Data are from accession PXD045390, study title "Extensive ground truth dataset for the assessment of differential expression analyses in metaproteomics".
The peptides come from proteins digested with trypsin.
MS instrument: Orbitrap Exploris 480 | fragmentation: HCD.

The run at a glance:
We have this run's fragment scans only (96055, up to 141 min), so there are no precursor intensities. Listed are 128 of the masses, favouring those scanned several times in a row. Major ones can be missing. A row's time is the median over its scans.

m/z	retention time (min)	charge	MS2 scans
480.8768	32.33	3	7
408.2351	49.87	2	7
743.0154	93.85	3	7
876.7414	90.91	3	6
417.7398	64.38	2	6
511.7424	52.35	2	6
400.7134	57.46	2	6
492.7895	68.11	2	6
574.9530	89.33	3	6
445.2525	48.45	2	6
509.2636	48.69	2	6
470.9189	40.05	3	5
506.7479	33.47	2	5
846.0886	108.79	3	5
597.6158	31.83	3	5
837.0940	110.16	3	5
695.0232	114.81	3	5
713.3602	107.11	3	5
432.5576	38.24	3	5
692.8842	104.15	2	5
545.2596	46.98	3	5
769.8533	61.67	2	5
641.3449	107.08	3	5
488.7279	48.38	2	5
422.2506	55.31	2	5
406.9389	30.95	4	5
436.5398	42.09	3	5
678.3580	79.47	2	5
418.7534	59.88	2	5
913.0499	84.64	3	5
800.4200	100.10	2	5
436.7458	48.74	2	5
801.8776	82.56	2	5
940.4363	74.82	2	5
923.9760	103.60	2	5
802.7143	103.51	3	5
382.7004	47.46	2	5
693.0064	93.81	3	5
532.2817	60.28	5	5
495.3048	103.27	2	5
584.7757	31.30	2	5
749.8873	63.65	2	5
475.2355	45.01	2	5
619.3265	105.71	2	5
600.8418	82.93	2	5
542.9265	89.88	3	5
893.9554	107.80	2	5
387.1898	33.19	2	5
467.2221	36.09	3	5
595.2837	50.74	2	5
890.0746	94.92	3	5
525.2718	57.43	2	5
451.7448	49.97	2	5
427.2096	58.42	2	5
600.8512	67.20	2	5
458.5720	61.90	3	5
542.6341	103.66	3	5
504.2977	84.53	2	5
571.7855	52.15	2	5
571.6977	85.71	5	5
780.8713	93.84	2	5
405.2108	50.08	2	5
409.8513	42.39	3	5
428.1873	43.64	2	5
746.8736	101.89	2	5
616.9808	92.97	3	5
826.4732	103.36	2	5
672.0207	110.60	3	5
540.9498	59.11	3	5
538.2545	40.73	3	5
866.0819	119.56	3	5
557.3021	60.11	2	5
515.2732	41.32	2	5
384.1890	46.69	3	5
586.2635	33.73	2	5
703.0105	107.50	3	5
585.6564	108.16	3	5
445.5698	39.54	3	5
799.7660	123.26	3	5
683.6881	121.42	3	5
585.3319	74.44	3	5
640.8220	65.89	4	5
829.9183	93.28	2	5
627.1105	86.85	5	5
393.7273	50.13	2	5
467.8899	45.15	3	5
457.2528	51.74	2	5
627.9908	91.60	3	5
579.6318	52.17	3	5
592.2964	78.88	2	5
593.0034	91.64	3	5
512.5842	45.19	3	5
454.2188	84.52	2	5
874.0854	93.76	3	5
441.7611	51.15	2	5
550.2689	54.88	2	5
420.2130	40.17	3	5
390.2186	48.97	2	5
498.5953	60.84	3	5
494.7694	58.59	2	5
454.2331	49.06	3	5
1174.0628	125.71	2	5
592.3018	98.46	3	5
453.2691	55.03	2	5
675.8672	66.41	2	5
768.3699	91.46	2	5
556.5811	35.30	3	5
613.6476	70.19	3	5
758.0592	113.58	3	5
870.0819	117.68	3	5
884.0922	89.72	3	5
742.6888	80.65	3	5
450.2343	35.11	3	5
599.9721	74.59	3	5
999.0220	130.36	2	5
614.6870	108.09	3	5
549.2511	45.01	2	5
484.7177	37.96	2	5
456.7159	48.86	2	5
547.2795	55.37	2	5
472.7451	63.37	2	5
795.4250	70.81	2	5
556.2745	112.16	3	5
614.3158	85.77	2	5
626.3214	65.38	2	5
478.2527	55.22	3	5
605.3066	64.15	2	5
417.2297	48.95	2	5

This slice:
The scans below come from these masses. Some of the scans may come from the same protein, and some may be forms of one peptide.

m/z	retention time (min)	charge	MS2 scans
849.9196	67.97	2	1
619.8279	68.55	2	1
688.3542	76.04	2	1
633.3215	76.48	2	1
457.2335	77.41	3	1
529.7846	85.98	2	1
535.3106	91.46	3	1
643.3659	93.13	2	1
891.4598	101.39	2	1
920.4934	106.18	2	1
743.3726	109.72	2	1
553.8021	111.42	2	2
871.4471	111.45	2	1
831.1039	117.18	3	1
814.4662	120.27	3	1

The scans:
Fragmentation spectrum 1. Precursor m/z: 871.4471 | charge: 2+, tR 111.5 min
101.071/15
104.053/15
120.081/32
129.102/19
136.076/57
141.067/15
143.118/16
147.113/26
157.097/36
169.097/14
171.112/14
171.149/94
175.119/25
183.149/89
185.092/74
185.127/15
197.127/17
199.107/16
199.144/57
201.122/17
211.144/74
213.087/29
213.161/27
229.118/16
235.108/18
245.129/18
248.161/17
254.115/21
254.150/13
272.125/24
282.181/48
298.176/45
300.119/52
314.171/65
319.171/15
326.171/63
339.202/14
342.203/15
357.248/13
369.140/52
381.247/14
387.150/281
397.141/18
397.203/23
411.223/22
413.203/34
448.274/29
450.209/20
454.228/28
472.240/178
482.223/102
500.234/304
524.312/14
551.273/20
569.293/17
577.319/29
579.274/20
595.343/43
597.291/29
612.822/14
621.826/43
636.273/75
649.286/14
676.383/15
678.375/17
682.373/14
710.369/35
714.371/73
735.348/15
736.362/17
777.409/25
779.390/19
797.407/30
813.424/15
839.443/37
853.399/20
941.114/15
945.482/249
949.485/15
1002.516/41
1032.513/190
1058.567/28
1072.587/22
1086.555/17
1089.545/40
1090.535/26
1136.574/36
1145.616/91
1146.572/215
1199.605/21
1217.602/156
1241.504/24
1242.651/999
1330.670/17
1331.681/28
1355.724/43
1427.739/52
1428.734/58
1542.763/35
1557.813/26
Ranking: {"SPSDLPISPLVGEMSGR": "confident"}
What each peak is: 104.053 imm M | 157.097 a2 | 175.119 y1 | 183.149 internal LP-CO | 185.092 b2 | 201.122 internal IS | 211.144 internal LP | 213.161 internal LV | 229.118 internal DL | 254.115 b3-H2O | 272.125 b3 | 298.176 internal PIS | 300.119 internal PSD | 319.171 y3 | 326.171 internal DLP | 369.140 b4-H2O | 387.150 b4 | 413.203 internal PSDL | 450.209 y4 | 472.240 a5 | 482.223 b5-H2O | 500.234 b5 | 569.293 a6 | 579.274 b6-H2O | 597.291 b6 | 612.822 y12-H2O++ | 621.826 y12++ | 636.273 y6 | 678.375 y13++ | 682.373 a7 | 710.369 b7 | 735.348 y7 | 779.390 y15++ | 797.407 b8 | 945.482 y9 | 1032.513 y10 | 1145.616 y11 | 1242.651 y12 | 1355.724 y13 | 1557.813 y15
Probable co-eluting peptide: VVDPLAGSYYVESLTK, 2+, precursor 870.96. Ions: 147.113 y1 | 199.144 b2 | 248.161 y2 | 314.171 b3 | 411.223 b4 | 448.274 y4 | 577.319 y5 | 595.343 b6 | 676.383 y6 | 1002.516 y8 | 1089.545 y9 | 1146.572 y10 | 1217.602 y11 | 1427.739 y13 | 1542.763 y14

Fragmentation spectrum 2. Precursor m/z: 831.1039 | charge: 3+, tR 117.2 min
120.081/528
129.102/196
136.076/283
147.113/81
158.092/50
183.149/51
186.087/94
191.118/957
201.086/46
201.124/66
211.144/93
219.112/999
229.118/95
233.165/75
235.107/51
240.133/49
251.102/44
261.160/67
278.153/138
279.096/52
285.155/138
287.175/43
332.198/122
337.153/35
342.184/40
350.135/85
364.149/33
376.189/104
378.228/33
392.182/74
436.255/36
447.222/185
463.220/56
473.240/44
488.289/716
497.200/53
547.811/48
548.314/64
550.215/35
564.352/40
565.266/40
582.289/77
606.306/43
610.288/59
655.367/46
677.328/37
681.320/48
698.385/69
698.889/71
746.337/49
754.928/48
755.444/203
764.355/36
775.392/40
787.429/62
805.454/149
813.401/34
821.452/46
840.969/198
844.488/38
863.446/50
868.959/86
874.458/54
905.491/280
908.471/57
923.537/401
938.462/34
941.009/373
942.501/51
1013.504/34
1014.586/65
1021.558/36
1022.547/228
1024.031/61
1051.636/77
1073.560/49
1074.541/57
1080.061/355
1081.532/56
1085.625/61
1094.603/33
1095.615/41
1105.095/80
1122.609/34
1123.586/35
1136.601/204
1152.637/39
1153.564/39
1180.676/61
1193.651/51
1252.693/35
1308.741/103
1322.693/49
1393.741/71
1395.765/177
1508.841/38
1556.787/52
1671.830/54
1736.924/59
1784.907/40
Ranking: {"AFLDYAEATLSGAEKPAPAVPLMK isolated at M+1": "confident"}
What each peak is: 120.081 imm F | 129.102 y1-H2O | 136.076 imm Y | 147.113 y1 | 183.149 internal PL-CO | 191.118 a2 | 201.086 internal AE | 201.124 internal LS | 211.144 internal PL | 219.112 b2 | 229.118 internal LD | 233.165 internal FL-CO | 235.107 internal YA | 240.133 internal APA | 251.102 internal DY-CO | 261.160 internal FL | 278.153 y2 | 279.096 internal DY | 332.198 b3 | 342.184 internal PLM | 350.135 internal DYA | 364.149 internal YAE | 376.189 internal FLD | 378.228 y7++ | 392.182 internal LDY | 436.255 internal PAPAV | 447.222 b4 | 463.220 internal LDYA | 488.289 y4 | 582.289 a5 | 610.288 b5 | 681.320 b6 | 698.385 y14++ | 698.889 y14++ iso1 | 754.928 y15++ | 755.444 y7 | 805.454 y16++ | 840.969 y17++ | 905.491 y18++ | 923.537 y9 | 941.009 y19++ | 1022.547 y20++ | 1051.636 y10 | 1080.061 y21++ | 1136.601 y22++ | 1180.676 y11 | 1308.741 y13 | 1395.765 y14 | 1508.841 y15

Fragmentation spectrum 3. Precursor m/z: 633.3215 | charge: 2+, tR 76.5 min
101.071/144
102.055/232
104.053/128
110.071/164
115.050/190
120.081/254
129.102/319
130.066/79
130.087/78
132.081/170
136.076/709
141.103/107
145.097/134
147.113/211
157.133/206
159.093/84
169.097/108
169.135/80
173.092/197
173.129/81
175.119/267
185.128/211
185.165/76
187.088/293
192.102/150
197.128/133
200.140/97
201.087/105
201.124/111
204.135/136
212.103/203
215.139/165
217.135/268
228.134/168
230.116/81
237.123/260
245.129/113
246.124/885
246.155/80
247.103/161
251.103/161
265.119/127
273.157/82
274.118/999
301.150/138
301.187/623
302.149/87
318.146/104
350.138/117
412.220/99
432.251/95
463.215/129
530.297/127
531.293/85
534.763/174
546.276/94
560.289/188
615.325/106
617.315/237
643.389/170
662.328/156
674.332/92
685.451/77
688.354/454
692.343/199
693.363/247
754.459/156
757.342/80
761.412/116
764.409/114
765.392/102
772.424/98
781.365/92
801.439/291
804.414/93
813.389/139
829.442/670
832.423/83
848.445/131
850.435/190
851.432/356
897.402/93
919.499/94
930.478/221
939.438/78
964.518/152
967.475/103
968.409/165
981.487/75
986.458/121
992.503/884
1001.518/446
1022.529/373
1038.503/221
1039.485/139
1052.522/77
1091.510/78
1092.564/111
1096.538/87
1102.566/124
Ranking: {"YTAELAANWAR": "fairly confident"}
What each peak is: 102.055 imm E | 136.076 imm Y | 159.093 imm W | 175.119 y1 | 237.123 a2 | 246.155 y2 | 265.119 b2 | 318.146 b3-H2O | 546.276 y4 | 617.315 y5 | 688.354 y6 | 801.439 y7 | 930.478 y8 | 1001.518 y9 | 1091.510 b10 | 1102.566 y10
Probable co-eluting peptide: SWYGELTQPGK, 2+, precursor 633.31. Ions: 147.113 y1 | 204.135 y2 | 274.118 b2 | 301.187 y3 | 530.297 y5 | 772.424 y7 | 829.442 y8 | 992.503 y9

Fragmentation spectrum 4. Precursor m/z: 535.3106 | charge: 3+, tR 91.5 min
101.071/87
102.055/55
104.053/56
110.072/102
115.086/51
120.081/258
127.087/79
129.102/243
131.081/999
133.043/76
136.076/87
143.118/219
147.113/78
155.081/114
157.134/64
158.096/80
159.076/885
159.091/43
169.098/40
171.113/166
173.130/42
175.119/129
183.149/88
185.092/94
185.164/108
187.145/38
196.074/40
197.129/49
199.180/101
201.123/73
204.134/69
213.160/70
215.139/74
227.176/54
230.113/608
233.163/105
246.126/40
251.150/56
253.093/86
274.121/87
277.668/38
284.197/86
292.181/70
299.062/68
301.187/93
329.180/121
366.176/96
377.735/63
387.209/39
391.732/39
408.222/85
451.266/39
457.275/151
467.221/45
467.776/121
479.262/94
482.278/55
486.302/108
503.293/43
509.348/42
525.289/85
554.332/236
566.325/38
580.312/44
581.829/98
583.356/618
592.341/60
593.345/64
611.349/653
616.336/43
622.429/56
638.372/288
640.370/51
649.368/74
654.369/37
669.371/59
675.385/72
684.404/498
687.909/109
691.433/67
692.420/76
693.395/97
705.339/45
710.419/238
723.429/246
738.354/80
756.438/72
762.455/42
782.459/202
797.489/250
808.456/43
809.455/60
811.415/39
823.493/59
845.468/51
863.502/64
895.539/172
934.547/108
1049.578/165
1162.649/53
Ranking: {"ASAVIIDHLTPPLTR": "tentative", "SAAVIIDHLTPPLTR": "doubtful"}
What each peak is (first sequence): 110.072 imm H | 131.081 a2 | 143.118 internal AV-CO | 159.076 b2 | 171.113 internal AV | 175.119 y1 | 185.164 internal VI-CO | 187.145 internal LT-CO | 197.129 internal LT-H2O | 199.180 internal II-CO | 213.160 internal VI | 215.139 internal LT | 227.176 internal II | 230.113 b3 | 251.150 internal HL | 253.093 internal DH | 284.197 internal AVI | 292.181 y5++ | 301.187 a4 | 329.180 b4 | 366.176 internal IDH | 467.221 internal DHLT | 467.776 y8++ | 479.262 internal IIDH | 486.302 y4 | 525.289 y9++ | 566.325 y5-NH3 | 581.829 y10++ | 583.356 y5 | 638.372 y11++ | 684.404 y6 | 687.909 y12++ | 723.429 y13++ | 797.489 y7 | 934.547 y8 | 1049.578 y9 | 1162.649 y10

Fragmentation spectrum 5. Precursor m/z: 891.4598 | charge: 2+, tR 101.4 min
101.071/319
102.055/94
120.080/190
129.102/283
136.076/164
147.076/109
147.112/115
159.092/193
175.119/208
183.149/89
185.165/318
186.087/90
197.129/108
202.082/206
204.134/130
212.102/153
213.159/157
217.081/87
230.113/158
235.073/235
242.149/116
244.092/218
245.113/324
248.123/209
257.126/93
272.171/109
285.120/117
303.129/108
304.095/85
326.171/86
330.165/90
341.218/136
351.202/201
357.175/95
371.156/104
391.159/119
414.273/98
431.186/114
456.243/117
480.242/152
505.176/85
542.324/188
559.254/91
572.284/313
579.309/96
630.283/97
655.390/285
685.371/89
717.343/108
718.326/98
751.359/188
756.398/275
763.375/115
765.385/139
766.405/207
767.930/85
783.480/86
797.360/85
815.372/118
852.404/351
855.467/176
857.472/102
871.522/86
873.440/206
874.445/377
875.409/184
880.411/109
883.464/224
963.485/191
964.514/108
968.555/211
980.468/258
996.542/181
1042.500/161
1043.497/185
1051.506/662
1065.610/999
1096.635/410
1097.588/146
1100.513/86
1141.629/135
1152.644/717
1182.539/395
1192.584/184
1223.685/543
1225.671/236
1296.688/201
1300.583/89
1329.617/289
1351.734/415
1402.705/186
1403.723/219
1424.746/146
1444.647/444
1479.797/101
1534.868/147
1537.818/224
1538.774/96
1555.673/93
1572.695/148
Ranking: {"NSTQQASPIVAISFYR": "confident"}
What each peak is: 101.071 imm Q | 120.080 imm F | 136.076 imm Y | 175.119 y1 | 202.082 b2 | 285.120 b3-H2O | 303.129 b3 | 431.186 b4 | 559.254 b5 | 572.284 y4 | 630.283 b6 | 685.371 y5 | 756.398 y6 | 855.467 y7 | 968.555 y8 | 1065.610 y9 | 1152.644 y10 | 1223.685 y11 | 1351.734 y12 | 1479.797 y13

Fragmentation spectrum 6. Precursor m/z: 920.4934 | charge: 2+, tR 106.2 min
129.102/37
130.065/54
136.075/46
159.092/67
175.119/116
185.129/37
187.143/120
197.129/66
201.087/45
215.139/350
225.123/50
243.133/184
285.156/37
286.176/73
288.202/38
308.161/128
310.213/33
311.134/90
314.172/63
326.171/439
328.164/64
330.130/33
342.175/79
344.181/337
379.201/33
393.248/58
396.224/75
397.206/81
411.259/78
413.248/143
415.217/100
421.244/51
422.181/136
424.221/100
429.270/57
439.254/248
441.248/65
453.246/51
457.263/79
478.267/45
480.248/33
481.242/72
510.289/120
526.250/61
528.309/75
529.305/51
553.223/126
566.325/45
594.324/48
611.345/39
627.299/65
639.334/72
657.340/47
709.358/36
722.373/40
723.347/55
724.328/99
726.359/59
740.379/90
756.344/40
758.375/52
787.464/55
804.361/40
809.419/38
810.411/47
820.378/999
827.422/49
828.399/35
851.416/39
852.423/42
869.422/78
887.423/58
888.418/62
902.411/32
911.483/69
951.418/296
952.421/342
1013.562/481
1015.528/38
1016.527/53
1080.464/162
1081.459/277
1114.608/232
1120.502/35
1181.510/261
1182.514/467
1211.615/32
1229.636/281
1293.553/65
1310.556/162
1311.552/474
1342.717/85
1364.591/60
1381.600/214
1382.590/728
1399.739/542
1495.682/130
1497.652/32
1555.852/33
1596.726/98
Ranking: {"LGNGVGLDTPEGTIEVLR": "confident"}
What each peak is: 175.119 y1 | 285.156 b3 | 288.202 y2 | 328.164 internal GNGV | 342.175 b4 | 413.248 a5 | 424.221 b5-NH3 | 441.248 b5 | 481.242 b6-NH3 | 594.324 b7-NH3 | 611.345 b7 | 627.299 internal PEGTIE | 787.464 y7 | 809.419 b9-H2O | 827.422 b9 | 911.483 precursor-H2O++ | 1013.562 y9 | 1114.608 y10 | 1211.615 y11-H2O | 1229.636 y11 | 1342.717 y12 | 1399.739 y13
Probable co-eluting peptide: EITIAETEMPGLMSC[+57.0215]R, 2+, precursor 919.42. Ions: 243.133 b2 | 344.181 b3 | 422.181 y3 | 457.263 b4 | 553.223 y4 | 657.340 b6 | 820.378 y7 | 951.418 y8 | 1080.464 y9 | 1181.510 y10 | 1310.556 y11

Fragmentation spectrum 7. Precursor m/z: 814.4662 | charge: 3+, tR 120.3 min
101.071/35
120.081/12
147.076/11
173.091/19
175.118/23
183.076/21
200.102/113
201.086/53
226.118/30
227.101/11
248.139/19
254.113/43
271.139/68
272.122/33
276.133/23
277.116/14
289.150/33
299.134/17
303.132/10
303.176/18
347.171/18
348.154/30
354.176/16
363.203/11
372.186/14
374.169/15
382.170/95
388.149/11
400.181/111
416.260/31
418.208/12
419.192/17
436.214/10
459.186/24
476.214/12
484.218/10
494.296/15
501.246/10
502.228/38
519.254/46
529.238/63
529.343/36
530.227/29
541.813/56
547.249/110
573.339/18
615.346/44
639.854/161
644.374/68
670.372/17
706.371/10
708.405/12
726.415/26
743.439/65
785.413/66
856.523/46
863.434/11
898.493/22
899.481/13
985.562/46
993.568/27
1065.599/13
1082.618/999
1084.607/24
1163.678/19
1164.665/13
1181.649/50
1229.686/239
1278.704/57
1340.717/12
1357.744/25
Ranking: {"VVASLQGAPLGVAPPSVLPDISPTR": "fairly confident"}
What each peak is: 101.071 imm Q | 175.118 y1 | 573.339 y5 | 639.854 y12++ | 708.405 b8-H2O | 726.415 b8 | 785.413 y7 | 898.493 y8 | 993.568 b11 | 1084.607 y10 | 1163.678 b13 | 1181.649 y11 | 1278.704 y12
Probable co-eluting peptide: EAAQFPELVDILQR, 2+, precursor 814.93. Ions: 201.086 b2 | 272.122 b3 | 303.176 y2 | 400.181 b4 | 416.260 y3 | 529.343 y4 | 547.249 b5 | 644.374 y5 | 743.439 y6 | 856.523 y7 | 985.562 y8 | 1082.618 y9 | 1229.686 y10 | 1357.744 y11

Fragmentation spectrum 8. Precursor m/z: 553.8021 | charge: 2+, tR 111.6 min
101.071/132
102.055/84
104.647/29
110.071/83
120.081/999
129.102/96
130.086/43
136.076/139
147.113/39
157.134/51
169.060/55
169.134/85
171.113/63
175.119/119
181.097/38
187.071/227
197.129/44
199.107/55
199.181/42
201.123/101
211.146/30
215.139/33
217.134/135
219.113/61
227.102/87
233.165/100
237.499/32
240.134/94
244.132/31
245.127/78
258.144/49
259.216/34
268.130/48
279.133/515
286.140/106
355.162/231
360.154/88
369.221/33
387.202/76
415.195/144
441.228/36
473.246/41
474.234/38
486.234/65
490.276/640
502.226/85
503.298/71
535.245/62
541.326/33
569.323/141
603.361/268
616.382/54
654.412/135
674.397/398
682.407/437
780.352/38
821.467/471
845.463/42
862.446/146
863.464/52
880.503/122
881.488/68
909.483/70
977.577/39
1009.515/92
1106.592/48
Ranking: {"EGVFALPFAR": "confident"}
What each peak is: 102.055 a1 | 120.081 imm F | 169.060 b2-H2O | 175.119 y1 | 187.071 b2 | 211.146 internal LP | 217.134 internal PF-CO | 219.113 internal FA | 245.127 internal PF | 258.144 a3 | 268.130 b3-H2O | 286.140 b3 | 415.195 b4-H2O | 473.246 y4-NH3 | 486.234 b5-H2O | 490.276 y4 | 603.361 y5 | 674.397 y6 | 821.467 y7 | 1106.592 precursor

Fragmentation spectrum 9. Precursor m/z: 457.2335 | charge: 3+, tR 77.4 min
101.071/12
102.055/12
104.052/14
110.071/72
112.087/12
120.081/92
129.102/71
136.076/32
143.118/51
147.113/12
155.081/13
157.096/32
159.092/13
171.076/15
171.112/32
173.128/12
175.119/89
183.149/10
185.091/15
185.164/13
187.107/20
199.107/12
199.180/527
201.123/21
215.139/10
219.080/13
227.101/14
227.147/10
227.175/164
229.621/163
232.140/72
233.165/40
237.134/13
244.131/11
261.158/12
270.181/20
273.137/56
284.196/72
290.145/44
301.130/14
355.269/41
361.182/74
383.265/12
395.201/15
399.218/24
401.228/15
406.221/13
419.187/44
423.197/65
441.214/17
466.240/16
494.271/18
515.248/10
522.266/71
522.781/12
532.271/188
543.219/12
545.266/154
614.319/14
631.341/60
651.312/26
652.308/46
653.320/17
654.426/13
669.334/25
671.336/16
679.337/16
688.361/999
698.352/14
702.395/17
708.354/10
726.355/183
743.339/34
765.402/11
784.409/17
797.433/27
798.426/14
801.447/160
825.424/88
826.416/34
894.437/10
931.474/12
Ranking: {"DGLHVFGVSPEGR": "confident"}
What each peak is: 102.055 imm E | 110.071 imm H | 112.087 imm R-NH3 | 120.081 imm F | 175.119 y1 | 229.621 y4++ | 232.140 y2 | 244.131 internal GVS | 273.137 y5++ | 361.182 y3 | 395.201 a4 | 423.197 b4 | 494.271 a5 | 522.266 b5 | 545.266 y5 | 669.334 b6 | 726.355 b7 | 797.433 a8 | 825.424 b8 | 894.437 b9-H2O
Probable co-eluting peptide: LLGVLEDR, 2+, precursor 457.77. Ions: 227.175 b2 | 284.196 b3 | 290.145 y2 | 383.265 b4 | 419.187 y3 | 532.271 y4 | 631.341 y5 | 688.361 y6 | 801.447 y7

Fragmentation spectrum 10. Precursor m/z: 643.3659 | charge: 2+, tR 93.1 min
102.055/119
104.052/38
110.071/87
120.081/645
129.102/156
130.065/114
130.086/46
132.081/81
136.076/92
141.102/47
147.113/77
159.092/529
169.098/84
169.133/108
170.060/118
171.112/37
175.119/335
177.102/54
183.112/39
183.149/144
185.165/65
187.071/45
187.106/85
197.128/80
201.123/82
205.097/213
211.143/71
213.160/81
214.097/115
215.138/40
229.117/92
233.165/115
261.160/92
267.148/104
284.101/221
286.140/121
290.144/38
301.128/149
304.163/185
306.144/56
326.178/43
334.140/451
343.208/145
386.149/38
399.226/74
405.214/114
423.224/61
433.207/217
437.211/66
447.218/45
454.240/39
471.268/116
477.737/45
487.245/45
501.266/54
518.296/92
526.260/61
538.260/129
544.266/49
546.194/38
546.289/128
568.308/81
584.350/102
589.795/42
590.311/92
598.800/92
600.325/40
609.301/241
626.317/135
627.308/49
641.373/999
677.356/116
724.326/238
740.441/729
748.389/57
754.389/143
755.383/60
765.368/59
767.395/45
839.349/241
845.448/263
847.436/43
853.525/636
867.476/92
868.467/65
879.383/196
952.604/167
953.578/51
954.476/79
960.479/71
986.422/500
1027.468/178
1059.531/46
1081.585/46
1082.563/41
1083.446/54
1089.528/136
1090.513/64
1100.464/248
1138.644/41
Ranking: {"FGEVLVGIQPAR": "confident"}
What each peak is: 102.055 imm E | 120.081 imm F | 175.119 y1 | 177.102 a2 | 205.097 b2 | 286.140 internal GEV | 306.144 a3 | 326.178 y3-NH3 | 334.140 b3 | 343.208 y3 | 399.226 internal GEVL | 405.214 a4 | 433.207 b4 | 454.240 y4-NH3 | 471.268 y4 | 518.296 a5 | 546.289 b5 | 584.350 y5 | 641.373 y6 | 740.441 y7 | 853.525 y8 | 952.604 y9
Probable co-eluting peptide: WNFDDATFDR, 2+, precursor 643.77. Ions: 290.144 y2 | 301.128 b2 | 437.211 y3 | 538.260 y4 | 609.301 y5 | 724.326 y6 | 839.349 y7 | 986.422 y8 | 1100.464 y9

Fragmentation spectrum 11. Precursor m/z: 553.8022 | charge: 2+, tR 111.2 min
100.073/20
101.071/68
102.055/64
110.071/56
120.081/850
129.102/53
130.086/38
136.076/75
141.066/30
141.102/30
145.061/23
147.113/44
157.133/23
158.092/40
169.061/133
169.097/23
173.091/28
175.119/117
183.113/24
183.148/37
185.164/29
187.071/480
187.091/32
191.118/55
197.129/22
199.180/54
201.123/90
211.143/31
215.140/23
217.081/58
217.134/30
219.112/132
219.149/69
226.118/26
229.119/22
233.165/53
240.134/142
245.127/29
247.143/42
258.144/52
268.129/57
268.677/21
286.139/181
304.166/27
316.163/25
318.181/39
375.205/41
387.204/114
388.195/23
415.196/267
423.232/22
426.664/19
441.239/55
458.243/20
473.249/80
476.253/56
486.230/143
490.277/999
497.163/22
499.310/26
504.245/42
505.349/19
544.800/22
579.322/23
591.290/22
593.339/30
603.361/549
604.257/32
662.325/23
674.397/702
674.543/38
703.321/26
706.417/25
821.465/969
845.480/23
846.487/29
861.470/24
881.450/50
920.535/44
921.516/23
Same precursor as scan 8 and at about the same time. Shared peaks include that scan's b2, b3, y1, y4, y5, y6 and y7.
Ranking: {"EGVFALPFAR": "confident"}
What each peak is: 102.055 a1 | 120.081 imm F | 158.092 y1-NH3 | 169.061 b2-H2O | 175.119 y1 | 183.148 internal LP-CO | 187.071 b2 | 191.118 internal FA-CO | 211.143 internal LP | 217.134 internal PF-CO | 219.112 internal FA | 219.149 internal VF-CO | 245.127 internal PF | 247.143 internal VF | 258.144 a3 | 268.129 b3-H2O | 286.139 b3 | 304.166 internal GVF | 316.163 internal PFA | 318.181 internal VFA | 375.205 internal GVFA | 415.196 b4-H2O | 473.249 y4-NH3 | 476.253 a5 | 486.230 b5-H2O | 490.277 y4 | 504.245 b5 | 544.800 precursor-H2O++ | 603.361 y5 | 674.397 y6 | 821.465 y7 | 920.535 y8

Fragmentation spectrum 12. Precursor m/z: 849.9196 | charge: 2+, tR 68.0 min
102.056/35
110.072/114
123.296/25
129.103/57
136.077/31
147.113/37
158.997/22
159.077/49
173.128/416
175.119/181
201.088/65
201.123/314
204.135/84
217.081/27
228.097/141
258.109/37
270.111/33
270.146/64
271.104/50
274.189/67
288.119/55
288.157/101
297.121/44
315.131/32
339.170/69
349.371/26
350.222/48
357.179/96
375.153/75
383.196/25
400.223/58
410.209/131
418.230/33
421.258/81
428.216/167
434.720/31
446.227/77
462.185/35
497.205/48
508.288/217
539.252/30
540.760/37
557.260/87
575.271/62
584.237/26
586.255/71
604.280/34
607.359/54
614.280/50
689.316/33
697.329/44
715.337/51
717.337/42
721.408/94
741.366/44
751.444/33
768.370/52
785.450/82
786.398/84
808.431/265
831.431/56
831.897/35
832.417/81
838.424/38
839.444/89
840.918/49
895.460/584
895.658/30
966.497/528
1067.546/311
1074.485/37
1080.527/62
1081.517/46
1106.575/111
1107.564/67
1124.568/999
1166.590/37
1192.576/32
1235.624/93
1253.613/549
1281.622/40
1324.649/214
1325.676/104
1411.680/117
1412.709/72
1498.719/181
Ranking: {"SISSAEGTASSNVSFVR": "confident"}
What each peak is: 102.056 imm E | 159.077 internal SA | 173.128 a2 | 175.119 y1 | 201.088 internal AE | 201.123 b2 | 258.109 internal AEG | 270.146 b3-H2O | 274.189 y2 | 288.119 internal SAE | 288.157 b3 | 357.179 b4-H2O | 375.153 internal SSAE | 418.230 a5 | 421.258 y3 | 428.216 b5-H2O | 446.227 b5 | 508.288 y4 | 557.260 b6-H2O | 575.271 b6 | 607.359 y5 | 614.280 b7-H2O | 697.329 y14-H2O++ | 715.337 b8-H2O | 721.408 y6 | 808.431 y7 | 840.918 precursor-H2O++ | 895.460 y8 | 966.497 y9 | 1067.546 y10 | 1074.485 b12-H2O | 1106.575 y11-H2O | 1107.564 y11-NH3 | 1124.568 y11 | 1235.624 y12-H2O | 1253.613 y12 | 1324.649 y13 | 1411.680 y14 | 1498.719 y15

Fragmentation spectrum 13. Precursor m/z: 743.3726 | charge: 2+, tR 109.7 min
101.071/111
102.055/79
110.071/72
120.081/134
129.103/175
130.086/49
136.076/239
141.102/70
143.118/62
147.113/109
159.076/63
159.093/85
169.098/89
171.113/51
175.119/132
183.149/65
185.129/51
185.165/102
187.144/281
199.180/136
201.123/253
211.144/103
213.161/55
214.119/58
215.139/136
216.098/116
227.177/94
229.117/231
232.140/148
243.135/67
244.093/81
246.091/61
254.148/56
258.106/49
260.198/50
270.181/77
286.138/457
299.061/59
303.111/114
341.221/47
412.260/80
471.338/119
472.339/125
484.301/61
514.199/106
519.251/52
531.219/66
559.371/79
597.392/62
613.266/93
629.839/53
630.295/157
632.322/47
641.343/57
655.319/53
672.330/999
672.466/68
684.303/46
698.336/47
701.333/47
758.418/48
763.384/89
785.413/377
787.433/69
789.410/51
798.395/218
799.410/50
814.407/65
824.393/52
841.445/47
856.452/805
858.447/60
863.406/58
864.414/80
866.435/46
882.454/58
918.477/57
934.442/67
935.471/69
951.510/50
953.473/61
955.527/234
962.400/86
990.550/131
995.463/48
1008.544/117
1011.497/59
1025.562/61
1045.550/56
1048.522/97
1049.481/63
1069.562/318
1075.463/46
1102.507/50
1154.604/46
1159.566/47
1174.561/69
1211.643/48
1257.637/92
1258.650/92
Ranking: {"DLGMNVALPEVDGR": "confident"}
What each peak is: 102.055 imm E | 143.118 internal LG-CO | 171.113 internal LG | 175.119 y1 | 183.149 internal LP-CO | 185.129 internal AL | 201.123 a2 | 211.144 internal LP | 214.119 internal NV | 229.117 b2 | 232.140 y2 | 246.091 internal MN | 286.138 b3 | 303.111 internal GMN | 514.199 b5-NH3 | 531.219 b5 | 613.266 b6-NH3 | 630.295 b6 | 672.330 y6 | 684.303 b7-NH3 | 701.333 b7 | 785.413 y7 | 814.407 b8 | 856.452 y8 | 955.527 y9 | 1069.562 y10 | 1257.637 y12 | 1258.650 y12 iso1

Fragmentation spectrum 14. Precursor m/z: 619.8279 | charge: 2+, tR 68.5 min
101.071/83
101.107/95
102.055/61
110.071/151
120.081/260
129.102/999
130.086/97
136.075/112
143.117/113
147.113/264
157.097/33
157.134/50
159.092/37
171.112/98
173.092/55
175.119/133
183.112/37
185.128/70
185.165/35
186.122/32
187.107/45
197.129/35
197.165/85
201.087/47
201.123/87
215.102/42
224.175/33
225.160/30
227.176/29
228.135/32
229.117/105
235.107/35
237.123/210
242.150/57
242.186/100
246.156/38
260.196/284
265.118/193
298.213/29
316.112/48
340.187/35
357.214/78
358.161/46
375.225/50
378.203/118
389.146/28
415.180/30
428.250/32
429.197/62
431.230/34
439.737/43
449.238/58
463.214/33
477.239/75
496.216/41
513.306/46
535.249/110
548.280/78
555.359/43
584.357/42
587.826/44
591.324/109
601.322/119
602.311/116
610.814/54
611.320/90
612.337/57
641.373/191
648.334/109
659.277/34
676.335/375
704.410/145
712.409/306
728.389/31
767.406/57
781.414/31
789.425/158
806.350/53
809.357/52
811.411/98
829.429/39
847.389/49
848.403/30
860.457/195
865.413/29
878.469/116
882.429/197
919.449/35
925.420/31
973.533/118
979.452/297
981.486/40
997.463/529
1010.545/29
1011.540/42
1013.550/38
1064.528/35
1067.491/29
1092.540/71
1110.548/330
Ranking: {"KLDAYLC[+57.0215]DLK": "confident"}
What each peak is: 101.107 a1 | 129.102 y1-H2O | 130.086 y1-NH3 | 136.075 imm Y | 147.113 y1 | 224.175 b2-H2O | 225.160 b2-NH3 | 242.186 b2 | 260.196 y2 | 340.187 b3-NH3 | 357.214 b3 | 375.225 y3 | 389.146 internal LC[+57.0215]D | 428.250 b4 | 535.249 y4 | 610.814 precursor-H2O++ | 611.320 precursor-NH3++ | 648.334 y5 | 811.411 y6 | 847.389 b7-NH3 | 865.413 y7-NH3 | 882.429 y7 | 979.452 b8 | 997.463 y8 | 1092.540 b9 | 1110.548 y9
Probable co-eluting peptide: LDEAVAGAAGPLR, 2+, precursor 620.34. Ions: 175.119 y1 | 229.117 b2 | 358.161 b3 | 429.197 b4 | 641.373 y7 | 712.409 y8

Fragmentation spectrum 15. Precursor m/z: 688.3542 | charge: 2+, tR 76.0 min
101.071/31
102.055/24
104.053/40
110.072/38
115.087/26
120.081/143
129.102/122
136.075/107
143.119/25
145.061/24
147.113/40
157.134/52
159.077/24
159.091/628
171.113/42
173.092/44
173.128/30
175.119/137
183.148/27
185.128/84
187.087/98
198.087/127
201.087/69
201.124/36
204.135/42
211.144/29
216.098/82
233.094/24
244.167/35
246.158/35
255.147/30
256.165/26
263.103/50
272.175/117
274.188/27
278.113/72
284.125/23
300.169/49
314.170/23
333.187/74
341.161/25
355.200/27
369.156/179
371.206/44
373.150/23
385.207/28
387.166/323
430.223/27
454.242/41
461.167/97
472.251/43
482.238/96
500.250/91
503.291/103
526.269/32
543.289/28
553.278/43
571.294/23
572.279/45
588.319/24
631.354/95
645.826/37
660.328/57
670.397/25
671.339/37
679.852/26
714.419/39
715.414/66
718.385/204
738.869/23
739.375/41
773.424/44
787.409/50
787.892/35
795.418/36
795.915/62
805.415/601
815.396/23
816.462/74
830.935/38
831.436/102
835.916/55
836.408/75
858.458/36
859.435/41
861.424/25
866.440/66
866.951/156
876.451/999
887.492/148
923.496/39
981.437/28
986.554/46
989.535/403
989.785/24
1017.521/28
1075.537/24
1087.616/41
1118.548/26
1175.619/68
Ranking: {"EAWLASSQGLSAR": "confident"}
What each peak is: 101.071 imm Q | 102.055 a1 | 143.119 internal GL-CO | 157.134 internal LA-CO | 159.077 internal AS | 159.091 imm W | 171.113 internal GL | 173.092 a2 | 173.128 internal LS-CO | 175.119 y1 | 185.128 internal LA | 198.087 internal SQ-H2O | 201.087 b2 | 201.124 internal LS | 216.098 internal SQ | 246.158 y2 | 272.175 internal WL-CO | 300.169 internal WL | 333.187 y3 | 369.156 b3-H2O | 371.206 internal AWL | 387.166 b3 | 430.223 y9-NH3++ | 482.238 b4-H2O | 500.250 b4 | 503.291 y5 | 543.289 a5 | 553.278 b5-H2O | 571.294 b5 | 588.319 y11++ | 631.354 y6 | 718.385 y7 | 787.409 y8-H2O | 805.415 y8 | 859.435 y9-NH3 | 876.451 y9 | 989.535 y10 | 1175.619 y11
Probable co-eluting peptide: MGTTVATNALLER, 2+, precursor 688.86. Ions: 715.414 y6 | 816.462 y7 | 887.492 y8 | 1087.616 y10

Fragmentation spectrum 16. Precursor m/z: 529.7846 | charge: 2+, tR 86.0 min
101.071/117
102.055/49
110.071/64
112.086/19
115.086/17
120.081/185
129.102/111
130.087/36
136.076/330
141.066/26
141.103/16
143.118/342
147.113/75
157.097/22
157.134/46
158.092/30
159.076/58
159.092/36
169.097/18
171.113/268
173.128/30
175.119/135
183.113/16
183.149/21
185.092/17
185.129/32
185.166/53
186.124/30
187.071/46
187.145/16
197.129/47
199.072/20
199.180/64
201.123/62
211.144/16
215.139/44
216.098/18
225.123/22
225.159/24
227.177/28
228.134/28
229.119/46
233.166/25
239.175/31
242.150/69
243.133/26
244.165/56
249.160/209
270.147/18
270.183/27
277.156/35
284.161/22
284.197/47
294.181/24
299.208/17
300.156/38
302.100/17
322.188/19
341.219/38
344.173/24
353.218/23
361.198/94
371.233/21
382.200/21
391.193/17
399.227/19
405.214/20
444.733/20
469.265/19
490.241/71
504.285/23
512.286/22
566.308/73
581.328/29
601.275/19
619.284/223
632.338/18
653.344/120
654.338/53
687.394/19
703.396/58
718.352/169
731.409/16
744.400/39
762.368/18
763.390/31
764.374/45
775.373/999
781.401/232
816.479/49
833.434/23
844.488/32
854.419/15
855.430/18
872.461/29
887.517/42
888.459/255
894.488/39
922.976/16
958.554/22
Ranking: {"GLIGVEEWR": "confident"}
What each peak is: 102.055 imm E | 112.086 imm R-NH3 | 129.102 internal GV-CO | 143.118 a2 | 157.097 internal GV | 158.092 y1-NH3 | 159.092 imm W | 171.113 b2 | 175.119 y1 | 199.180 internal LI-CO | 201.123 internal VE-CO | 227.177 internal LI | 229.119 internal VE | 270.183 internal IGV | 284.197 b3 | 341.219 b4 | 344.173 y2-NH3 | 361.198 y2 | 399.227 internal IGVE | 444.733 y7++ | 490.241 y3 | 601.275 y4-H2O | 619.284 y4 | 718.352 y5 | 775.373 y6 | 888.459 y7

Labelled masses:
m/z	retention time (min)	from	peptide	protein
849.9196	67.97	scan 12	SISSAEGTASSNVSFVR	cobN
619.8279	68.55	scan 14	KLDAYLC[+57.0215]DLK	cobN
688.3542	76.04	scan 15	EAWLASSQGLSAR	cobN
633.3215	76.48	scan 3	YTAELAANWAR	cobN
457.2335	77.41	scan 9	DGLHVFGVSPEGR	cobN
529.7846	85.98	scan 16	GLIGVEEWR	cobN
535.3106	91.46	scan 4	ASAVIIDHLTPPLTR (uncertain)	-
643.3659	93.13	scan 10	FGEVLVGIQPAR	cobN
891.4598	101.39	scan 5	NSTQQASPIVAISFYR	cobN
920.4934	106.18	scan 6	LGNGVGLDTPEGTIEVLR	cobN
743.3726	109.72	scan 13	DLGMNVALPEVDGR	cobN
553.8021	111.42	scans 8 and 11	EGVFALPFAR	cobN
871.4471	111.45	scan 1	SPSDLPISPLVGEMSGR	cobN
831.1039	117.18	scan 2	AFLDYAEATLSGAEKPAPAVPLMK isolated at M+1	cobN
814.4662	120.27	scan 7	VVASLQGAPLGVAPPSVLPDISPTR	cobN

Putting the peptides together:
- Scans 1, 2, 3, 5, 6, 7, 8, 9, 10, 11, 12, 13, 14, 15 and 16: 14 peptides of Cobaltochelatase subunit CobN (cobN, Q1MFF4, Rhizobium johnstonii). These scans cover residues 151-174, 183-191, 193-217, 227-260, 267-282, 374-400, 434-444, 469-486, 562-583, 749-758 and 764-776 of its 1388 residues.